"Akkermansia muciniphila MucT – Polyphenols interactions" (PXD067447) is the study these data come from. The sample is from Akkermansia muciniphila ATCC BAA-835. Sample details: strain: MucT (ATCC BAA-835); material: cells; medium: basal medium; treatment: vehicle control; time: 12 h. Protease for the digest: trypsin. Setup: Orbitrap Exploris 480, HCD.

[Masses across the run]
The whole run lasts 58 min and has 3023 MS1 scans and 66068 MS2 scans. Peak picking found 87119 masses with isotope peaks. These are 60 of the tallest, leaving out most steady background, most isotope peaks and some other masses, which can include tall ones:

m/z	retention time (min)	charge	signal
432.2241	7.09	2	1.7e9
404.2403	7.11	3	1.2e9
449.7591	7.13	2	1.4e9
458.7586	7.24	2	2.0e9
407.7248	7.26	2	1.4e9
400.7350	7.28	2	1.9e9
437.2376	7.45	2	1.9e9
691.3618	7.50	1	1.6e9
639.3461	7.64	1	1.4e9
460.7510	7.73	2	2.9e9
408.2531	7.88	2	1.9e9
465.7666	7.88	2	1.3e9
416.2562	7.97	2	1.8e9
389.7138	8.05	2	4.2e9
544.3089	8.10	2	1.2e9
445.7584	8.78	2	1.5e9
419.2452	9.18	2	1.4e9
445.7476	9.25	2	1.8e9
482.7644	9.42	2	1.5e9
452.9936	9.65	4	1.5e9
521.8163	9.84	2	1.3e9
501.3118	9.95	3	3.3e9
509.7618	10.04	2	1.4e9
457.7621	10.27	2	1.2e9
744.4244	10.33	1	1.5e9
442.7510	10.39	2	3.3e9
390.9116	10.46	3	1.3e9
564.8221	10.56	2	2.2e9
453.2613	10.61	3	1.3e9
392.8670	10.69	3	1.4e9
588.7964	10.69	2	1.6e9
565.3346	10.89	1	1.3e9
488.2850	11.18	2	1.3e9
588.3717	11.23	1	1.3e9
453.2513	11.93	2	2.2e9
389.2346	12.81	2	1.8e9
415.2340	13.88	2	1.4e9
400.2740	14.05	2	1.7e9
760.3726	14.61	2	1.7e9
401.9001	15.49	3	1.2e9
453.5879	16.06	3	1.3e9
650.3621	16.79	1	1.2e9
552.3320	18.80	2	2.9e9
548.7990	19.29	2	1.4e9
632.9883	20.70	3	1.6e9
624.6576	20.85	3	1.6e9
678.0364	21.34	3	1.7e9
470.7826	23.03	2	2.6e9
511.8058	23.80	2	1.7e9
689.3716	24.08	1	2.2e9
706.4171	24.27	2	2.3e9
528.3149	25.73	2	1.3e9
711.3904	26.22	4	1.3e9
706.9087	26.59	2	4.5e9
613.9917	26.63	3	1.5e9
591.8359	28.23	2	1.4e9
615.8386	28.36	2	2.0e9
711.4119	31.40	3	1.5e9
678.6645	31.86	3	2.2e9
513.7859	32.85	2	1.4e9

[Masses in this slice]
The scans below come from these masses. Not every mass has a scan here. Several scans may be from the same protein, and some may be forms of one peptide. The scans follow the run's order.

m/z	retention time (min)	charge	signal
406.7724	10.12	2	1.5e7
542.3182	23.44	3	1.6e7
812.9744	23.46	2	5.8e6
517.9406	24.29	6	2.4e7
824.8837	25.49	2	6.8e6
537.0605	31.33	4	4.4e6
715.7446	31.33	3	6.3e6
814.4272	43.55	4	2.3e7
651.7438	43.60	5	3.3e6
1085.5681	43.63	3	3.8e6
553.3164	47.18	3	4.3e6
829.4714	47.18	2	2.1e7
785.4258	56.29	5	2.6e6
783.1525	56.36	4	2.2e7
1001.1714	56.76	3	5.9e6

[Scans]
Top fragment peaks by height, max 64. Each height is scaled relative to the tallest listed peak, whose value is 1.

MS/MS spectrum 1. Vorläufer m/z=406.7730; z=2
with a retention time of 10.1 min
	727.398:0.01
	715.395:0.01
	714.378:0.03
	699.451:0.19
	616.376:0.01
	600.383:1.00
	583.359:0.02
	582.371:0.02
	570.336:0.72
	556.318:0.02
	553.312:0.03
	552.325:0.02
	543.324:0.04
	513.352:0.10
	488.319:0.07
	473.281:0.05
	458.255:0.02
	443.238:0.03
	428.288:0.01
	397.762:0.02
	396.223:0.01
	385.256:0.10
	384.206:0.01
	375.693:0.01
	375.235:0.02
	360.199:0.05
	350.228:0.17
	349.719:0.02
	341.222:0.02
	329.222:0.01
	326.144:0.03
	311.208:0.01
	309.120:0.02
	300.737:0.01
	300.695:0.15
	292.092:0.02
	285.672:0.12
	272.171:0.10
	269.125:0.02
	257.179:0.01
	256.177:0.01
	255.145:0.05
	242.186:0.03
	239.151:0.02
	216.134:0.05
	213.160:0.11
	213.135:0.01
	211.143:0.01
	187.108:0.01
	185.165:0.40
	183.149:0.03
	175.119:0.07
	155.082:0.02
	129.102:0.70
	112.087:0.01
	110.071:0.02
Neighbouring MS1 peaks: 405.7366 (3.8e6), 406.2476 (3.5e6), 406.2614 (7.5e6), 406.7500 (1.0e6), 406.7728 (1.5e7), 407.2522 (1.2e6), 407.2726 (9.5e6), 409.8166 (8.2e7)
Marked peaks:
175.12 → y1+
272.17 → y2+
385.26 → y3+
513.35 → y4+
257.18 → y4++
600.38 → y5+
300.70 → y5++
699.45 → y6+
350.23 → y6++
213.16 → b2+
428.29 → b4+
255.15 → y2-NH3+
582.37 → y5-H2O+
583.36 → y5-NH3+
341.22 → y6-H2O++
185.17 → a2+
397.76 → parent-H2O++
183.15 → IP-CO internal
187.11 → VS internal
211.14 → IP internal
216.13 → SK internal
242.19 → KI internal
112.09 → R-NH3 immonium
Sequences that fit:
1. IVSKIPR [secure]

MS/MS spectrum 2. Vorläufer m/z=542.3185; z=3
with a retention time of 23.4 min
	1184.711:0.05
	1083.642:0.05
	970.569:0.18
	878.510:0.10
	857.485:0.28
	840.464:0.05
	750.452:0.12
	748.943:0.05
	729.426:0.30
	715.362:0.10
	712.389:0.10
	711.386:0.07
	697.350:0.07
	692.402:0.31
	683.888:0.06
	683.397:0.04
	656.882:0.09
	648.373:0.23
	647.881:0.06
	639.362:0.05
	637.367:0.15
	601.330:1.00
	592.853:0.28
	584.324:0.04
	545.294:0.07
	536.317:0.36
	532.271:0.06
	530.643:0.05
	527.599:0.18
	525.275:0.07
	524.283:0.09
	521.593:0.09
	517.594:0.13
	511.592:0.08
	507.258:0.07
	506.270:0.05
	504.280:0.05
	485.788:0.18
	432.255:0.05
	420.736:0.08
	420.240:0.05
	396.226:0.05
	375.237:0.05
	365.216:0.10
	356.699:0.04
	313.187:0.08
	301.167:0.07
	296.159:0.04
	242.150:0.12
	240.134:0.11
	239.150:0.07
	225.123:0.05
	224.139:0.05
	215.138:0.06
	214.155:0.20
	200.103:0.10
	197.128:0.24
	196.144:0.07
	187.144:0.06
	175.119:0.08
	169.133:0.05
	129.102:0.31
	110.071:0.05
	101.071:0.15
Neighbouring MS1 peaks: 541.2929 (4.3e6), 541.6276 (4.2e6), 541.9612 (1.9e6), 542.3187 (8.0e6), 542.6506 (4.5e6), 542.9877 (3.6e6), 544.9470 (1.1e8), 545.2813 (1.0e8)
Marked peaks:
175.12 → y1+
375.24 → y3+
504.28 → y4+
601.33 → y5+
301.17 → y5++
729.43 → y6+
365.22 → y6++
857.49 → y7+
970.57 → y8+
485.79 → y8++
1083.64 → y9+
592.85 → y10++
656.88 → y11++
692.40 → y12++
748.94 → y13++
242.15 → b2+
313.19 → b3+
840.46 → y7-NH3+
420.24 → y7-H2O++
420.74 → y7-NH3++
647.88 → y11-H2O++
648.37 → y11-NH3++
683.40 → y12-H2O++
683.89 → y12-NH3++
224.14 → b2-H2O+
225.12 → b2-NH3+
296.16 → b3-NH3+
524.28 → b5-H2O+
637.37 → b6-H2O+
750.45 → b7-H2O+
878.51 → b8-H2O+
101.07 → a1+
214.16 → a2+
536.32 → parent-H2O+++
187.14 → TL-CO internal
197.13 → TL-H2O internal
200.10 → AQ internal
215.14 → TL internal
Sequences that fit:
1. QLAQTLLQKPETVR [secure]

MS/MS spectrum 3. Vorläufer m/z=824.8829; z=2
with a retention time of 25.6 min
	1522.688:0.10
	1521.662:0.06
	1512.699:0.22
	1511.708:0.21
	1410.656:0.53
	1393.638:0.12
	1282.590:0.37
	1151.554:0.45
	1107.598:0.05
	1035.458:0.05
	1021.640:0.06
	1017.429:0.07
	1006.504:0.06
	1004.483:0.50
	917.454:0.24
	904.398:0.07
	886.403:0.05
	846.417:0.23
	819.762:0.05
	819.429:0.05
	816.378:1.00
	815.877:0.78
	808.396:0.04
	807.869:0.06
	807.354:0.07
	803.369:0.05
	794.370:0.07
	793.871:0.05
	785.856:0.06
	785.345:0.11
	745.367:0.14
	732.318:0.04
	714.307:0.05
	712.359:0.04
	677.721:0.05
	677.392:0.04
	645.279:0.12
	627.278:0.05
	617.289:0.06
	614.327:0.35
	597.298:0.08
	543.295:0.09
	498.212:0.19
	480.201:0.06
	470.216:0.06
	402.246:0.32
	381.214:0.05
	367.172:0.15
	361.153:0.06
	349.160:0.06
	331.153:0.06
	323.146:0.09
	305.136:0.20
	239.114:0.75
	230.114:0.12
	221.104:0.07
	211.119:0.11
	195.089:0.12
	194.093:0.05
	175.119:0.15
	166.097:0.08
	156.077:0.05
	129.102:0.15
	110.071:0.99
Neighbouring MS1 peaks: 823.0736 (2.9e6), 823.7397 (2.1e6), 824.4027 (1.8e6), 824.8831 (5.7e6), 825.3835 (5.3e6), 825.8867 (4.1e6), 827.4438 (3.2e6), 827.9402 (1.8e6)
Marked peaks:
175.12 → y1+
402.25 → y3+
614.33 → y5+
745.37 → y6+
846.42 → y7+
917.45 → y8+
1004.48 → y9+
1151.55 → y10+
1282.59 → y11+
1410.66 → y12+
1511.71 → y13+
239.11 → b2+
367.17 → b3+
498.21 → b4+
645.28 → b5+
732.32 → b6+
904.40 → b8+
597.30 → y5-NH3+
1393.64 → y12-NH3+
221.10 → b2-H2O+
349.16 → b3-H2O+
480.20 → b4-H2O+
627.28 → b5-H2O+
714.31 → b6-H2O+
785.35 → b7-H2O+
1017.43 → b9-H2O+
211.12 → a2+
470.22 → a4+
617.29 → a5+
815.88 → parent-H2O++
816.38 → parent-NH3++
230.11 → TQ internal
361.15 → TQM internal
110.07 → H immonium
1512.70 → y13+ M+1
Sequences that fit:
1. HTQMFSATMPDNIR [secure]

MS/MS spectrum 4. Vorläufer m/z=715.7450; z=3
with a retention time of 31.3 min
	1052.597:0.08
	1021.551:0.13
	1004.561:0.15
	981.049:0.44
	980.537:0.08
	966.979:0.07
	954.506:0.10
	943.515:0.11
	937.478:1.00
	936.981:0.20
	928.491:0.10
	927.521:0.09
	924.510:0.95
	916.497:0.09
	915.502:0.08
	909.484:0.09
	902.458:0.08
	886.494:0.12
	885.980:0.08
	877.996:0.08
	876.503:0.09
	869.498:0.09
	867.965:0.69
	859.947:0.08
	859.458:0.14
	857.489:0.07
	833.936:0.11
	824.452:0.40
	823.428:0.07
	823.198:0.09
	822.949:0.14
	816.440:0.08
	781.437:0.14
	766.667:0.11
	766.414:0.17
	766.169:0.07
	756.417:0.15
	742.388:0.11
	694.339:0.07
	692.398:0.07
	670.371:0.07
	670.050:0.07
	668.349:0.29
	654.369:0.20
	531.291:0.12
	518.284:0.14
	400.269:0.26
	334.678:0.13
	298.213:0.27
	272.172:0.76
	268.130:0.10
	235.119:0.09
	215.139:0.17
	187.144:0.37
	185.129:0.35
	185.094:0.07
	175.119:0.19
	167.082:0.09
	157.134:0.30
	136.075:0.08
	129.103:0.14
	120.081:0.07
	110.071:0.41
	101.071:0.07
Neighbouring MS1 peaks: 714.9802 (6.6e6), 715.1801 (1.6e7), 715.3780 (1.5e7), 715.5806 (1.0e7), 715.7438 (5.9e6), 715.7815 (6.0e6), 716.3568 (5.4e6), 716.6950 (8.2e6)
Marked peaks:
175.12 → y1+
531.29 → y4+
668.35 → y5+
334.68 → y5++
781.44 → y6+
909.48 → y7+
980.54 → y8+
824.45 → y14++
867.97 → y15++
924.51 → y16++
981.05 → y17++
654.37 → y17+++
185.13 → b2+
298.21 → b3+
859.46 → y15-NH3++
915.50 → y16-H2O++
157.13 → a2+
167.08 → SP-H2O internal
185.09 → SP internal
101.07 → Q immonium
110.07 → H immonium
Sequences that fit:
1. ALILSPTRELAAQIHENIR [secure]

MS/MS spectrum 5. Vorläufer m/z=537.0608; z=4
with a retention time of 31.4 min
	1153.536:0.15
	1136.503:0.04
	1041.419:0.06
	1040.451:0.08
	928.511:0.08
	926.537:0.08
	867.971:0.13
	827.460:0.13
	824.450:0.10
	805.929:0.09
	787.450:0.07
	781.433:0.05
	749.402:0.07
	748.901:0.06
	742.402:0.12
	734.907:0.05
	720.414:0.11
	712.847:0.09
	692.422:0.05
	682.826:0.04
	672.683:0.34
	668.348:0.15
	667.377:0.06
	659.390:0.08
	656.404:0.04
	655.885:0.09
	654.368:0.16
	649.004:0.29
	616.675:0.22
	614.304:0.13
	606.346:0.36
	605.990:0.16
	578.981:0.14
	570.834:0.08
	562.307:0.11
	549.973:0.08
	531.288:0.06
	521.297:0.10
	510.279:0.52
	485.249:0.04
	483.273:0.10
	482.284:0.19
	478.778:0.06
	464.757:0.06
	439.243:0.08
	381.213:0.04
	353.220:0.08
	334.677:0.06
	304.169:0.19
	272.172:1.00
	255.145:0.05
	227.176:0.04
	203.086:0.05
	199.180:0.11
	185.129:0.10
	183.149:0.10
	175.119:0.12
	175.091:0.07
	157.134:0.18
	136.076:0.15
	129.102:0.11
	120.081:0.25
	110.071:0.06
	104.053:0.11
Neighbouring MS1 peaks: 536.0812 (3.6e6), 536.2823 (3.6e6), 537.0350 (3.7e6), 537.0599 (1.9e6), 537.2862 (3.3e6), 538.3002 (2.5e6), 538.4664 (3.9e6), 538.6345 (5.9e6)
The same neutral mass as scan 4, in a different charge state and at about the same time. Recurring here: scan 4's y1+, y4+, y5+, y5++, y6+, y14++, y15++ and y17+++.
Marked peaks:
175.12 → y1+
531.29 → y4+
668.35 → y5+
334.68 → y5++
781.43 → y6+
824.45 → y14++
549.97 → y14+++
867.97 → y15++
578.98 → y15+++
616.68 → y16+++
654.37 → y17+++
185.13 → b2+
482.28 → b9-H2O++
157.13 → a2+
110.07 → H immonium
Sequences that fit:
1. ALILSPTRELAAQIHENIR [probable]

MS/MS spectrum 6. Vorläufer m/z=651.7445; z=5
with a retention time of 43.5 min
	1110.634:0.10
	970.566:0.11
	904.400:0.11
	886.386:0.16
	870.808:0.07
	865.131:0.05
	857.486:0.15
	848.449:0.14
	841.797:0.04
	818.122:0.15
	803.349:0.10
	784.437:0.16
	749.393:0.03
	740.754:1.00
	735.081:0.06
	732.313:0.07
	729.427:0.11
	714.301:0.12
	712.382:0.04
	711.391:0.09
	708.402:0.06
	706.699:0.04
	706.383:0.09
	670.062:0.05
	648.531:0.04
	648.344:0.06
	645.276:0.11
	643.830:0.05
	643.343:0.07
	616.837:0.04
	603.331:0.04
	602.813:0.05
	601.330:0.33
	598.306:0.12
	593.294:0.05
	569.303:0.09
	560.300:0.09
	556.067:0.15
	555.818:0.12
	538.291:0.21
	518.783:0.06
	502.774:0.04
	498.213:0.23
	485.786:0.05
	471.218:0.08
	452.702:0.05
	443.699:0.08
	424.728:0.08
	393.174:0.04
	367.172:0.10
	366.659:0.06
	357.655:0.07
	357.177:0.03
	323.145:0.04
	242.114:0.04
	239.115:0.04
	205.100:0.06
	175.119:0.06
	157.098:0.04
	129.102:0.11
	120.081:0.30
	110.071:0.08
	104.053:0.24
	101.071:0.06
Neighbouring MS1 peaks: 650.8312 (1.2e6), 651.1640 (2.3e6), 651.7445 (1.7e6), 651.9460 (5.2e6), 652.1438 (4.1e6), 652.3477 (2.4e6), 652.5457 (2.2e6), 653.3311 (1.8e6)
Against scan 3, the neutral mass is about 1605.93 Da heavier. Shared peaks include that scan's b2+, b3+, b4+, b5+, b6+, b8+ and y1+.
Marked peaks:
175.12 → y1+
601.33 → y5+
729.43 → y6+
857.49 → y7+
970.57 → y8+
485.79 → y8++
670.06 → y17+++
708.40 → y18+++
1110.63 → y19++
740.75 → y19+++
784.44 → y20+++
818.12 → y21+++
841.80 → y22+++
870.81 → y23+++
239.12 → b2+
367.17 → b3+
498.21 → b4+
645.28 → b5+
323.15 → b5++
732.31 → b6+
366.66 → b6++
803.35 → b7+
904.40 → b8+
452.70 → b8++
714.30 → b6-H2O+
357.66 → b6-H2O++
393.17 → b7-H2O++
886.39 → b8-H2O+
443.70 → b8-H2O++
648.34 → parent-NH3^5
101.07 → Q immonium
104.05 → M immonium
110.07 → H immonium
120.08 → F immonium
Sequences that fit:
1. HTQMFSATMPDNIRQLAQTLLQKPETVR [secure]

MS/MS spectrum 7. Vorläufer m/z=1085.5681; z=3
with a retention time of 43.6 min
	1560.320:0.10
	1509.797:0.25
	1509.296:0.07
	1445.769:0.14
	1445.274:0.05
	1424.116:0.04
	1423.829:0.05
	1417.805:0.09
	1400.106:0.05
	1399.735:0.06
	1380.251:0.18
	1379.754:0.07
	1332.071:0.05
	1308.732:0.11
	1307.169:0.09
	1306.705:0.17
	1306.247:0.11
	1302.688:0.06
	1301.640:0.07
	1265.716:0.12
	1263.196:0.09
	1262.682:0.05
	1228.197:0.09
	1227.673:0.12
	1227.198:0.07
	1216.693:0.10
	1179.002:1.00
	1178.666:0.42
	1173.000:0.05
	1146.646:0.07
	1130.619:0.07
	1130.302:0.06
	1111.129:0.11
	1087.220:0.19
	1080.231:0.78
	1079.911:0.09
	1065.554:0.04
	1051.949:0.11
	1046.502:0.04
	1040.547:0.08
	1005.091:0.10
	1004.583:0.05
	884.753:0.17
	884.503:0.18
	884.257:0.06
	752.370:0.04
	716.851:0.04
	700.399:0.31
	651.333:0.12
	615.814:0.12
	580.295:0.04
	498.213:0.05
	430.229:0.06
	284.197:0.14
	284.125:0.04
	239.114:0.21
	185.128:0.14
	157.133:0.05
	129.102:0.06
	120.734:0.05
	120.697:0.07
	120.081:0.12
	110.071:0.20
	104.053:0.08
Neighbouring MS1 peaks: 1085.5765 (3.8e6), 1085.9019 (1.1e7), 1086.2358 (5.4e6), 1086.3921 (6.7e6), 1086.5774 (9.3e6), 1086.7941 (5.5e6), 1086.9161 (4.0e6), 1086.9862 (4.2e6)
Marked peaks:
1004.58 → y17++
239.11 → b2+
498.21 → b4+
104.05 → M immonium
110.07 → H immonium
120.08 → F immonium
1005.09 → y17++ M+1
Sequences that fit:
1. HTQMFSATMPDNIRQLAQTLLQKPETVR [uncertain]

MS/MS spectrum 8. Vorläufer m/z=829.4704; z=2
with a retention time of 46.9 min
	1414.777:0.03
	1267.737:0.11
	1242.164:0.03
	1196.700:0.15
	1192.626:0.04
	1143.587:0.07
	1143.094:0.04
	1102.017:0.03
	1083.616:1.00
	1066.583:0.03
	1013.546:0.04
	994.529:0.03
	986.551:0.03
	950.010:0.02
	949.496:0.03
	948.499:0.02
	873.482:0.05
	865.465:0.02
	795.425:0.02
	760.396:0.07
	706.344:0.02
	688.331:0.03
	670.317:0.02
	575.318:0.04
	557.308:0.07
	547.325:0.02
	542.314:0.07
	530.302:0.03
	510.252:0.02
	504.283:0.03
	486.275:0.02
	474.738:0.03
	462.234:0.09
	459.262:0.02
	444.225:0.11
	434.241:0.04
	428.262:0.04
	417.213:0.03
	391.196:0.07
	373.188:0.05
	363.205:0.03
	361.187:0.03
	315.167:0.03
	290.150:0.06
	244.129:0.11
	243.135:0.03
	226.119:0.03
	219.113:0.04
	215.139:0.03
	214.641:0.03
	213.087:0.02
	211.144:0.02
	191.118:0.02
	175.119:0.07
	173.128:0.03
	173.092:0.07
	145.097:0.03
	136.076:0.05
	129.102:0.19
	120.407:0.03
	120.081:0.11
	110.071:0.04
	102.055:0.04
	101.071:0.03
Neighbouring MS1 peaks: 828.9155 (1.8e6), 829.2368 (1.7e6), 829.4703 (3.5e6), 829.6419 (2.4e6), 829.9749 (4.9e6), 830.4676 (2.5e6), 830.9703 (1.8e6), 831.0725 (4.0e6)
Marked peaks:
175.12 → y1+
504.28 → y4+
760.40 → y6+
873.48 → y7+
1083.62 → y9+
542.31 → y9++
1196.70 → y10+
173.09 → b2+
244.13 → b3+
391.20 → b4+
462.23 → b5+
575.32 → b6+
1267.74 → b12+
1066.58 → y9-NH3+
226.12 → b3-H2O+
373.19 → b4-H2O+
444.23 → b5-H2O+
557.31 → b6-H2O+
145.10 → a2+
363.21 → a4+
434.24 → a5+
547.33 → a6+
191.12 → AF-CO internal
211.14 → LP internal
219.11 → AF internal
290.15 → AAF internal
361.19 → AAFA internal
101.07 → Q immonium
102.06 → E immonium
120.08 → F immonium
Sequences that fit:
1. TAAFALPLIQQLSER [secure]

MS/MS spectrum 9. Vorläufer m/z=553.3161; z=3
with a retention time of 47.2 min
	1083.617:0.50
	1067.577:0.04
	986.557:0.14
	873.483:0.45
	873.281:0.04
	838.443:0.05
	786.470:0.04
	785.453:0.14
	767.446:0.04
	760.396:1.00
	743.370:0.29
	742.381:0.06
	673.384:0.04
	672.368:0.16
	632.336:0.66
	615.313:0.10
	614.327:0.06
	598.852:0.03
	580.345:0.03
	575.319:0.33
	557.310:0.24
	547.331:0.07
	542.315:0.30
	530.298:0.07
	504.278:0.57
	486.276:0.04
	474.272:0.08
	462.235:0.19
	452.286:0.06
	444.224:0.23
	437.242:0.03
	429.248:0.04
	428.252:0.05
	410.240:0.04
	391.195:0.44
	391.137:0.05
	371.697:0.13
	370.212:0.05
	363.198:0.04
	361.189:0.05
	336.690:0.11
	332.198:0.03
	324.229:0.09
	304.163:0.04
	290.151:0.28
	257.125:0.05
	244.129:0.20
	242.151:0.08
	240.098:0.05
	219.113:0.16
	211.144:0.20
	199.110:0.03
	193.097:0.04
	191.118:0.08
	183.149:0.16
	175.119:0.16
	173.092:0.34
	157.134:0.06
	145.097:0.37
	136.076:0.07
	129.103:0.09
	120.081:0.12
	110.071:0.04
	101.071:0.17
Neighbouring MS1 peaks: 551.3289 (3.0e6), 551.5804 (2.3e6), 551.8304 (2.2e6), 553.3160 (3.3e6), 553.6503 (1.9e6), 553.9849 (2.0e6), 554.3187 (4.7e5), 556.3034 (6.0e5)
The same neutral mass as scan 8, in a different charge state and at about the same time. Recurring here: that scan's b5+, b6+, y1+, y4+, y6+, y7+, y9+ and y9++.
Marked peaks:
175.12 → y1+
304.16 → y2+
504.28 → y4+
632.34 → y5+
760.40 → y6+
873.48 → y7+
437.24 → y7++
986.56 → y8+
1083.62 → y9+
542.32 → y9++
598.85 → y10++
173.09 → b2+
244.13 → b3+
391.20 → b4+
462.24 → b5+
575.32 → b6+
672.37 → b7+
785.45 → b8+
486.28 → y4-H2O+
614.33 → y5-H2O+
615.31 → y5-NH3+
742.38 → y6-H2O+
743.37 → y6-NH3+
371.70 → y6-H2O++
444.22 → b5-H2O+
557.31 → b6-H2O+
767.45 → b8-H2O+
145.10 → a2+
183.15 → LP-CO internal
191.12 → AF-CO internal
211.14 → LP internal
219.11 → AF internal
242.15 → IQ internal
257.13 → QQ internal
290.15 → AAF internal
324.23 → LPL internal
332.20 → FAL internal
361.19 → AAFA internal
429.25 → FALP internal
452.29 → PLIQ internal
580.35 → PLIQQ internal
101.07 → Q immonium
120.08 → F immonium
Sequences that fit:
1. TAAFALPLIQQLSER [secure]

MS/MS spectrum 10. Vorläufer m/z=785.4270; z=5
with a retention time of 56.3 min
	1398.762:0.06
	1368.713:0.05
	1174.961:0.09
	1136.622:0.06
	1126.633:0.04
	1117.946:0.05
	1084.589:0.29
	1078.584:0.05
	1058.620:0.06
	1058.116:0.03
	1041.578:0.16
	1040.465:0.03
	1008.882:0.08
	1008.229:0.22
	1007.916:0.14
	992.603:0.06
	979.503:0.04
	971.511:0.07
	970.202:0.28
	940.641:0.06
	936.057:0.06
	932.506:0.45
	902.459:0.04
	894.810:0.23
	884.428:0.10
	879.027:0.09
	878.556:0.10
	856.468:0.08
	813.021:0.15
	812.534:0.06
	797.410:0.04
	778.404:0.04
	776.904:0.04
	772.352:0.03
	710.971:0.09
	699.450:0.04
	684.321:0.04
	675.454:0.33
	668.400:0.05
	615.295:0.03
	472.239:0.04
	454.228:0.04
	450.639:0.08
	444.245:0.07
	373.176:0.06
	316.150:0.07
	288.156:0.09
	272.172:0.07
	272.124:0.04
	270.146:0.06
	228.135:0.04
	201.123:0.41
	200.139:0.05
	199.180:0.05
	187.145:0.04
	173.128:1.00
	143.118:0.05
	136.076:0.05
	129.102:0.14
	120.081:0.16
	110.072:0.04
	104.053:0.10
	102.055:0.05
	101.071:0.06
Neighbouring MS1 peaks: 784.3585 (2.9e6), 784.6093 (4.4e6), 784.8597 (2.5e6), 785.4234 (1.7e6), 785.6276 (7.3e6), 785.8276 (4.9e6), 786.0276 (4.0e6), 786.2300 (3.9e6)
Marked peaks:
272.17 → y2+
699.45 → y6+
812.53 → y7+
940.64 → y8+
675.45 → y12++
450.64 → y12+++
710.97 → y13++
813.02 → y15++
936.06 → y17++
992.60 → y18++
1058.12 → y19++
1126.63 → y20++
856.47 → y23+++
894.81 → y24+++
932.51 → y25+++
970.20 → y26+++
1041.58 → y28+++
1084.59 → y29+++
1136.62 → y31+++
1174.96 → y32+++
201.12 → b2+
288.16 → b3+
902.46 → b9+
270.15 → b3-H2O+
884.43 → b9-H2O+
173.13 → a2+
272.12 → DGV internal
316.15 → SLD internal
373.18 → SLDG internal
102.06 → E immonium
104.05 → M immonium
110.07 → H immonium
120.08 → F immonium
1058.62 → y19++ M+1
Sequences that fit:
1. TVSLDGVETLILDEADHMLDMGFAPALKKIVSKIPR [secure]

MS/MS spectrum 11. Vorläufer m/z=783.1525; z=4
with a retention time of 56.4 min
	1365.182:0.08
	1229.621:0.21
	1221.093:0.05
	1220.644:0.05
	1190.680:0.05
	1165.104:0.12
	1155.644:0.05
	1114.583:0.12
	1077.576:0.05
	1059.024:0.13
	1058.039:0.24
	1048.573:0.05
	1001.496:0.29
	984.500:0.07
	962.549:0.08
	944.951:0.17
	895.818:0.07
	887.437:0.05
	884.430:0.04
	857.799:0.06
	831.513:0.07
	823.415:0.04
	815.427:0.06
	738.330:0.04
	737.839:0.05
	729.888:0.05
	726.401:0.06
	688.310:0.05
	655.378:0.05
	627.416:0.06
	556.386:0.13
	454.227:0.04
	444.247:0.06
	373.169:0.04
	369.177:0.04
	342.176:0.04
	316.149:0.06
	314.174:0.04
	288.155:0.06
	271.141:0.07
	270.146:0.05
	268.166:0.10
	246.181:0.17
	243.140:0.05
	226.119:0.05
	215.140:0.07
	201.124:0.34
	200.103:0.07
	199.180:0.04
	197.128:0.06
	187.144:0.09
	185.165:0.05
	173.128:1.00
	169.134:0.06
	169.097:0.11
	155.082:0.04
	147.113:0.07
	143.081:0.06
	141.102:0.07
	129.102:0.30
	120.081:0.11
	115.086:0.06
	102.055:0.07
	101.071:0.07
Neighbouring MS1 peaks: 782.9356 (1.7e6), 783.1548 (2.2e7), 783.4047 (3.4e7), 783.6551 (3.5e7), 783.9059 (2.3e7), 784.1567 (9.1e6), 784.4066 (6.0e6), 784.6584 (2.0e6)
Compared with scan 10, the neutral mass is about 793.52 Da lighter. The peaks in common include that scan's b2+ and b3+. Shifted by that mass, divided by the ion's charge: that scan's y20++ to 729.89 (y13++ here).
Marked peaks:
147.11 → y1+
556.39 → y5+
627.42 → y6+
831.51 → y8+
962.55 → y9+
1077.58 → y10+
729.89 → y13++
887.44 → y16++
944.95 → y17++
1001.50 → y18++
1058.04 → y19++
1114.58 → y20++
1165.10 → y21++
1229.62 → y22++
1365.18 → y25++
201.12 → b2+
288.16 → b3+
129.10 → y1-H2O+
270.15 → b3-H2O+
884.43 → b9-H2O+
173.13 → a2+
141.10 → AP-CO internal
169.10 → AP internal
187.14 → TL-CO internal
197.13 → TL-H2O internal
215.14 → TL internal
316.15 → SLD internal
373.17 → SLDG internal
102.06 → E immonium
120.08 → F immonium
Sequences that fit:
1. TVSLDGVETLILDEADHMLDMGFAPALKK [secure]

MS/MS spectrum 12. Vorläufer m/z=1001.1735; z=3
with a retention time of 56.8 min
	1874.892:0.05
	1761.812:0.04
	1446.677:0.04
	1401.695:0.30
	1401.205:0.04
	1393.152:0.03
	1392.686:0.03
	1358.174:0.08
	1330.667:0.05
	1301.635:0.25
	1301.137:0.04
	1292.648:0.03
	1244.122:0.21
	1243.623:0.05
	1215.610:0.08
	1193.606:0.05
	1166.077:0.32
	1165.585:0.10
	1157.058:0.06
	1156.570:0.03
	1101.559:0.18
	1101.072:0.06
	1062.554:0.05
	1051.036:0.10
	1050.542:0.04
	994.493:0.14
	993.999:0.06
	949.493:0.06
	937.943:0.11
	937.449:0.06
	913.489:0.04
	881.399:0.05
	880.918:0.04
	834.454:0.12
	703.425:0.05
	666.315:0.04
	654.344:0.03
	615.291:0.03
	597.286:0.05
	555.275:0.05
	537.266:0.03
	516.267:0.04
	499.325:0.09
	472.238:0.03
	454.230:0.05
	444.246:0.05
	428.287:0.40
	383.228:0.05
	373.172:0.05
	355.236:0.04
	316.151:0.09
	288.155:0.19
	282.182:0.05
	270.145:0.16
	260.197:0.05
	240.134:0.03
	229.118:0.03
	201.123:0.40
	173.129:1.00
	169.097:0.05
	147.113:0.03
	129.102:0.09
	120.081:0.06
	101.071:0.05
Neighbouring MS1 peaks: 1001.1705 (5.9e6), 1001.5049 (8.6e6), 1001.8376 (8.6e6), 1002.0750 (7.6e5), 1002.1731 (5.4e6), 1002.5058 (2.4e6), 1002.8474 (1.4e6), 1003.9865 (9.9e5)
Relative to scan 11, this peptide measures about 128.08 Da lighter. The peaks in common include that scan's b2+, b3+ and y1+. Moved by the same mass, divided by the ion's charge: that scan's y6+ to 499.33 (y5+ here), y8+ to 703.43 (y7+ here), y9+ to 834.45 (y8+ here), y10+ to 949.49 (y9+ here), y17++ to 880.92 (y16++ here).
Marked peaks:
147.11 → y1+
260.20 → y2+
428.29 → y4+
499.33 → y5+
703.43 → y7+
834.45 → y8+
949.49 → y9+
1062.55 → y10+
1193.61 → y11+
1330.67 → y12+
880.92 → y16++
937.45 → y17++
994.00 → y18++
1050.54 → y19++
1101.07 → y20++
1165.59 → y21++
1243.62 → y23++
1301.14 → y24++
1401.21 → y26++
201.12 → b2+
288.16 → b3+
516.27 → b5+
129.10 → y1-H2O+
1156.57 → y21-H2O++
1157.06 → y21-NH3++
1392.69 → y26-NH3++
270.15 → b3-H2O+
383.23 → b4-H2O+
555.28 → b6-H2O+
654.34 → b7-H2O+
173.13 → a2+
169.10 → AP internal
229.12 → LD internal
240.13 → APA internal
282.18 → PAL internal
316.15 → SLD internal
373.17 → SLDG internal
120.08 → F immonium
937.94 → y17++ M+1
994.49 → y18++ M+1
Sequences that fit:
1. TVSLDGVETLILDEADHMLDMGFAPALK [secure]

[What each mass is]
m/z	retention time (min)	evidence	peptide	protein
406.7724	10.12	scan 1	IVSKIPR	DEAD-box ATP-dependent RNA helicase RhpA (B2UL73)
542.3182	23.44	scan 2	QLAQTLLQKPETVR	DEAD-box ATP-dependent RNA helicase RhpA (B2UL73)
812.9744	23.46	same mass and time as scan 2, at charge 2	QLAQTLLQKPETVR	DEAD-box ATP-dependent RNA helicase RhpA (B2UL73)
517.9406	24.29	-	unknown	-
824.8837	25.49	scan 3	HTQMFSATMPDNIR	DEAD-box ATP-dependent RNA helicase RhpA (B2UL73)
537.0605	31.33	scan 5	ALILSPTRELAAQIHENIR	DEAD-box ATP-dependent RNA helicase RhpA (B2UL73)
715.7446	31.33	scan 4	ALILSPTRELAAQIHENIR	DEAD-box ATP-dependent RNA helicase RhpA (B2UL73)
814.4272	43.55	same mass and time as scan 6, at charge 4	HTQMFSATMPDNIRQLAQTLLQKPETVR	DEAD-box ATP-dependent RNA helicase RhpA (B2UL73)
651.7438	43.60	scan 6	HTQMFSATMPDNIRQLAQTLLQKPETVR	DEAD-box ATP-dependent RNA helicase RhpA (B2UL73)
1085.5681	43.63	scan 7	HTQMFSATMPDNIRQLAQTLLQKPETVR (uncertain)	DEAD-box ATP-dependent RNA helicase RhpA (B2UL73), if the peptide is right
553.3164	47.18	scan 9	TAAFALPLIQQLSER	DEAD-box ATP-dependent RNA helicase RhpA (B2UL73)
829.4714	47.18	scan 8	TAAFALPLIQQLSER	DEAD-box ATP-dependent RNA helicase RhpA (B2UL73)
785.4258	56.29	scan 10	TVSLDGVETLILDEADHMLDMGFAPALKKIVSKIPR	DEAD-box ATP-dependent RNA helicase RhpA (B2UL73)
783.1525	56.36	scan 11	TVSLDGVETLILDEADHMLDMGFAPALKK	DEAD-box ATP-dependent RNA helicase RhpA (B2UL73)
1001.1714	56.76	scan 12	TVSLDGVETLILDEADHMLDMGFAPALK	DEAD-box ATP-dependent RNA helicase RhpA (B2UL73)

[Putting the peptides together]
- Scans 1, 2, 3, 4, 5, 6, 8, 9, 10, 11 and 12: 9 peptides of DEAD-box ATP-dependent RNA helicase RhpA (Amuc_0015, B2UL73). These scans cover residues 55-69, 80-98, 146-181 and 184-211 of its 423 residues. Scan 7 may belong here too.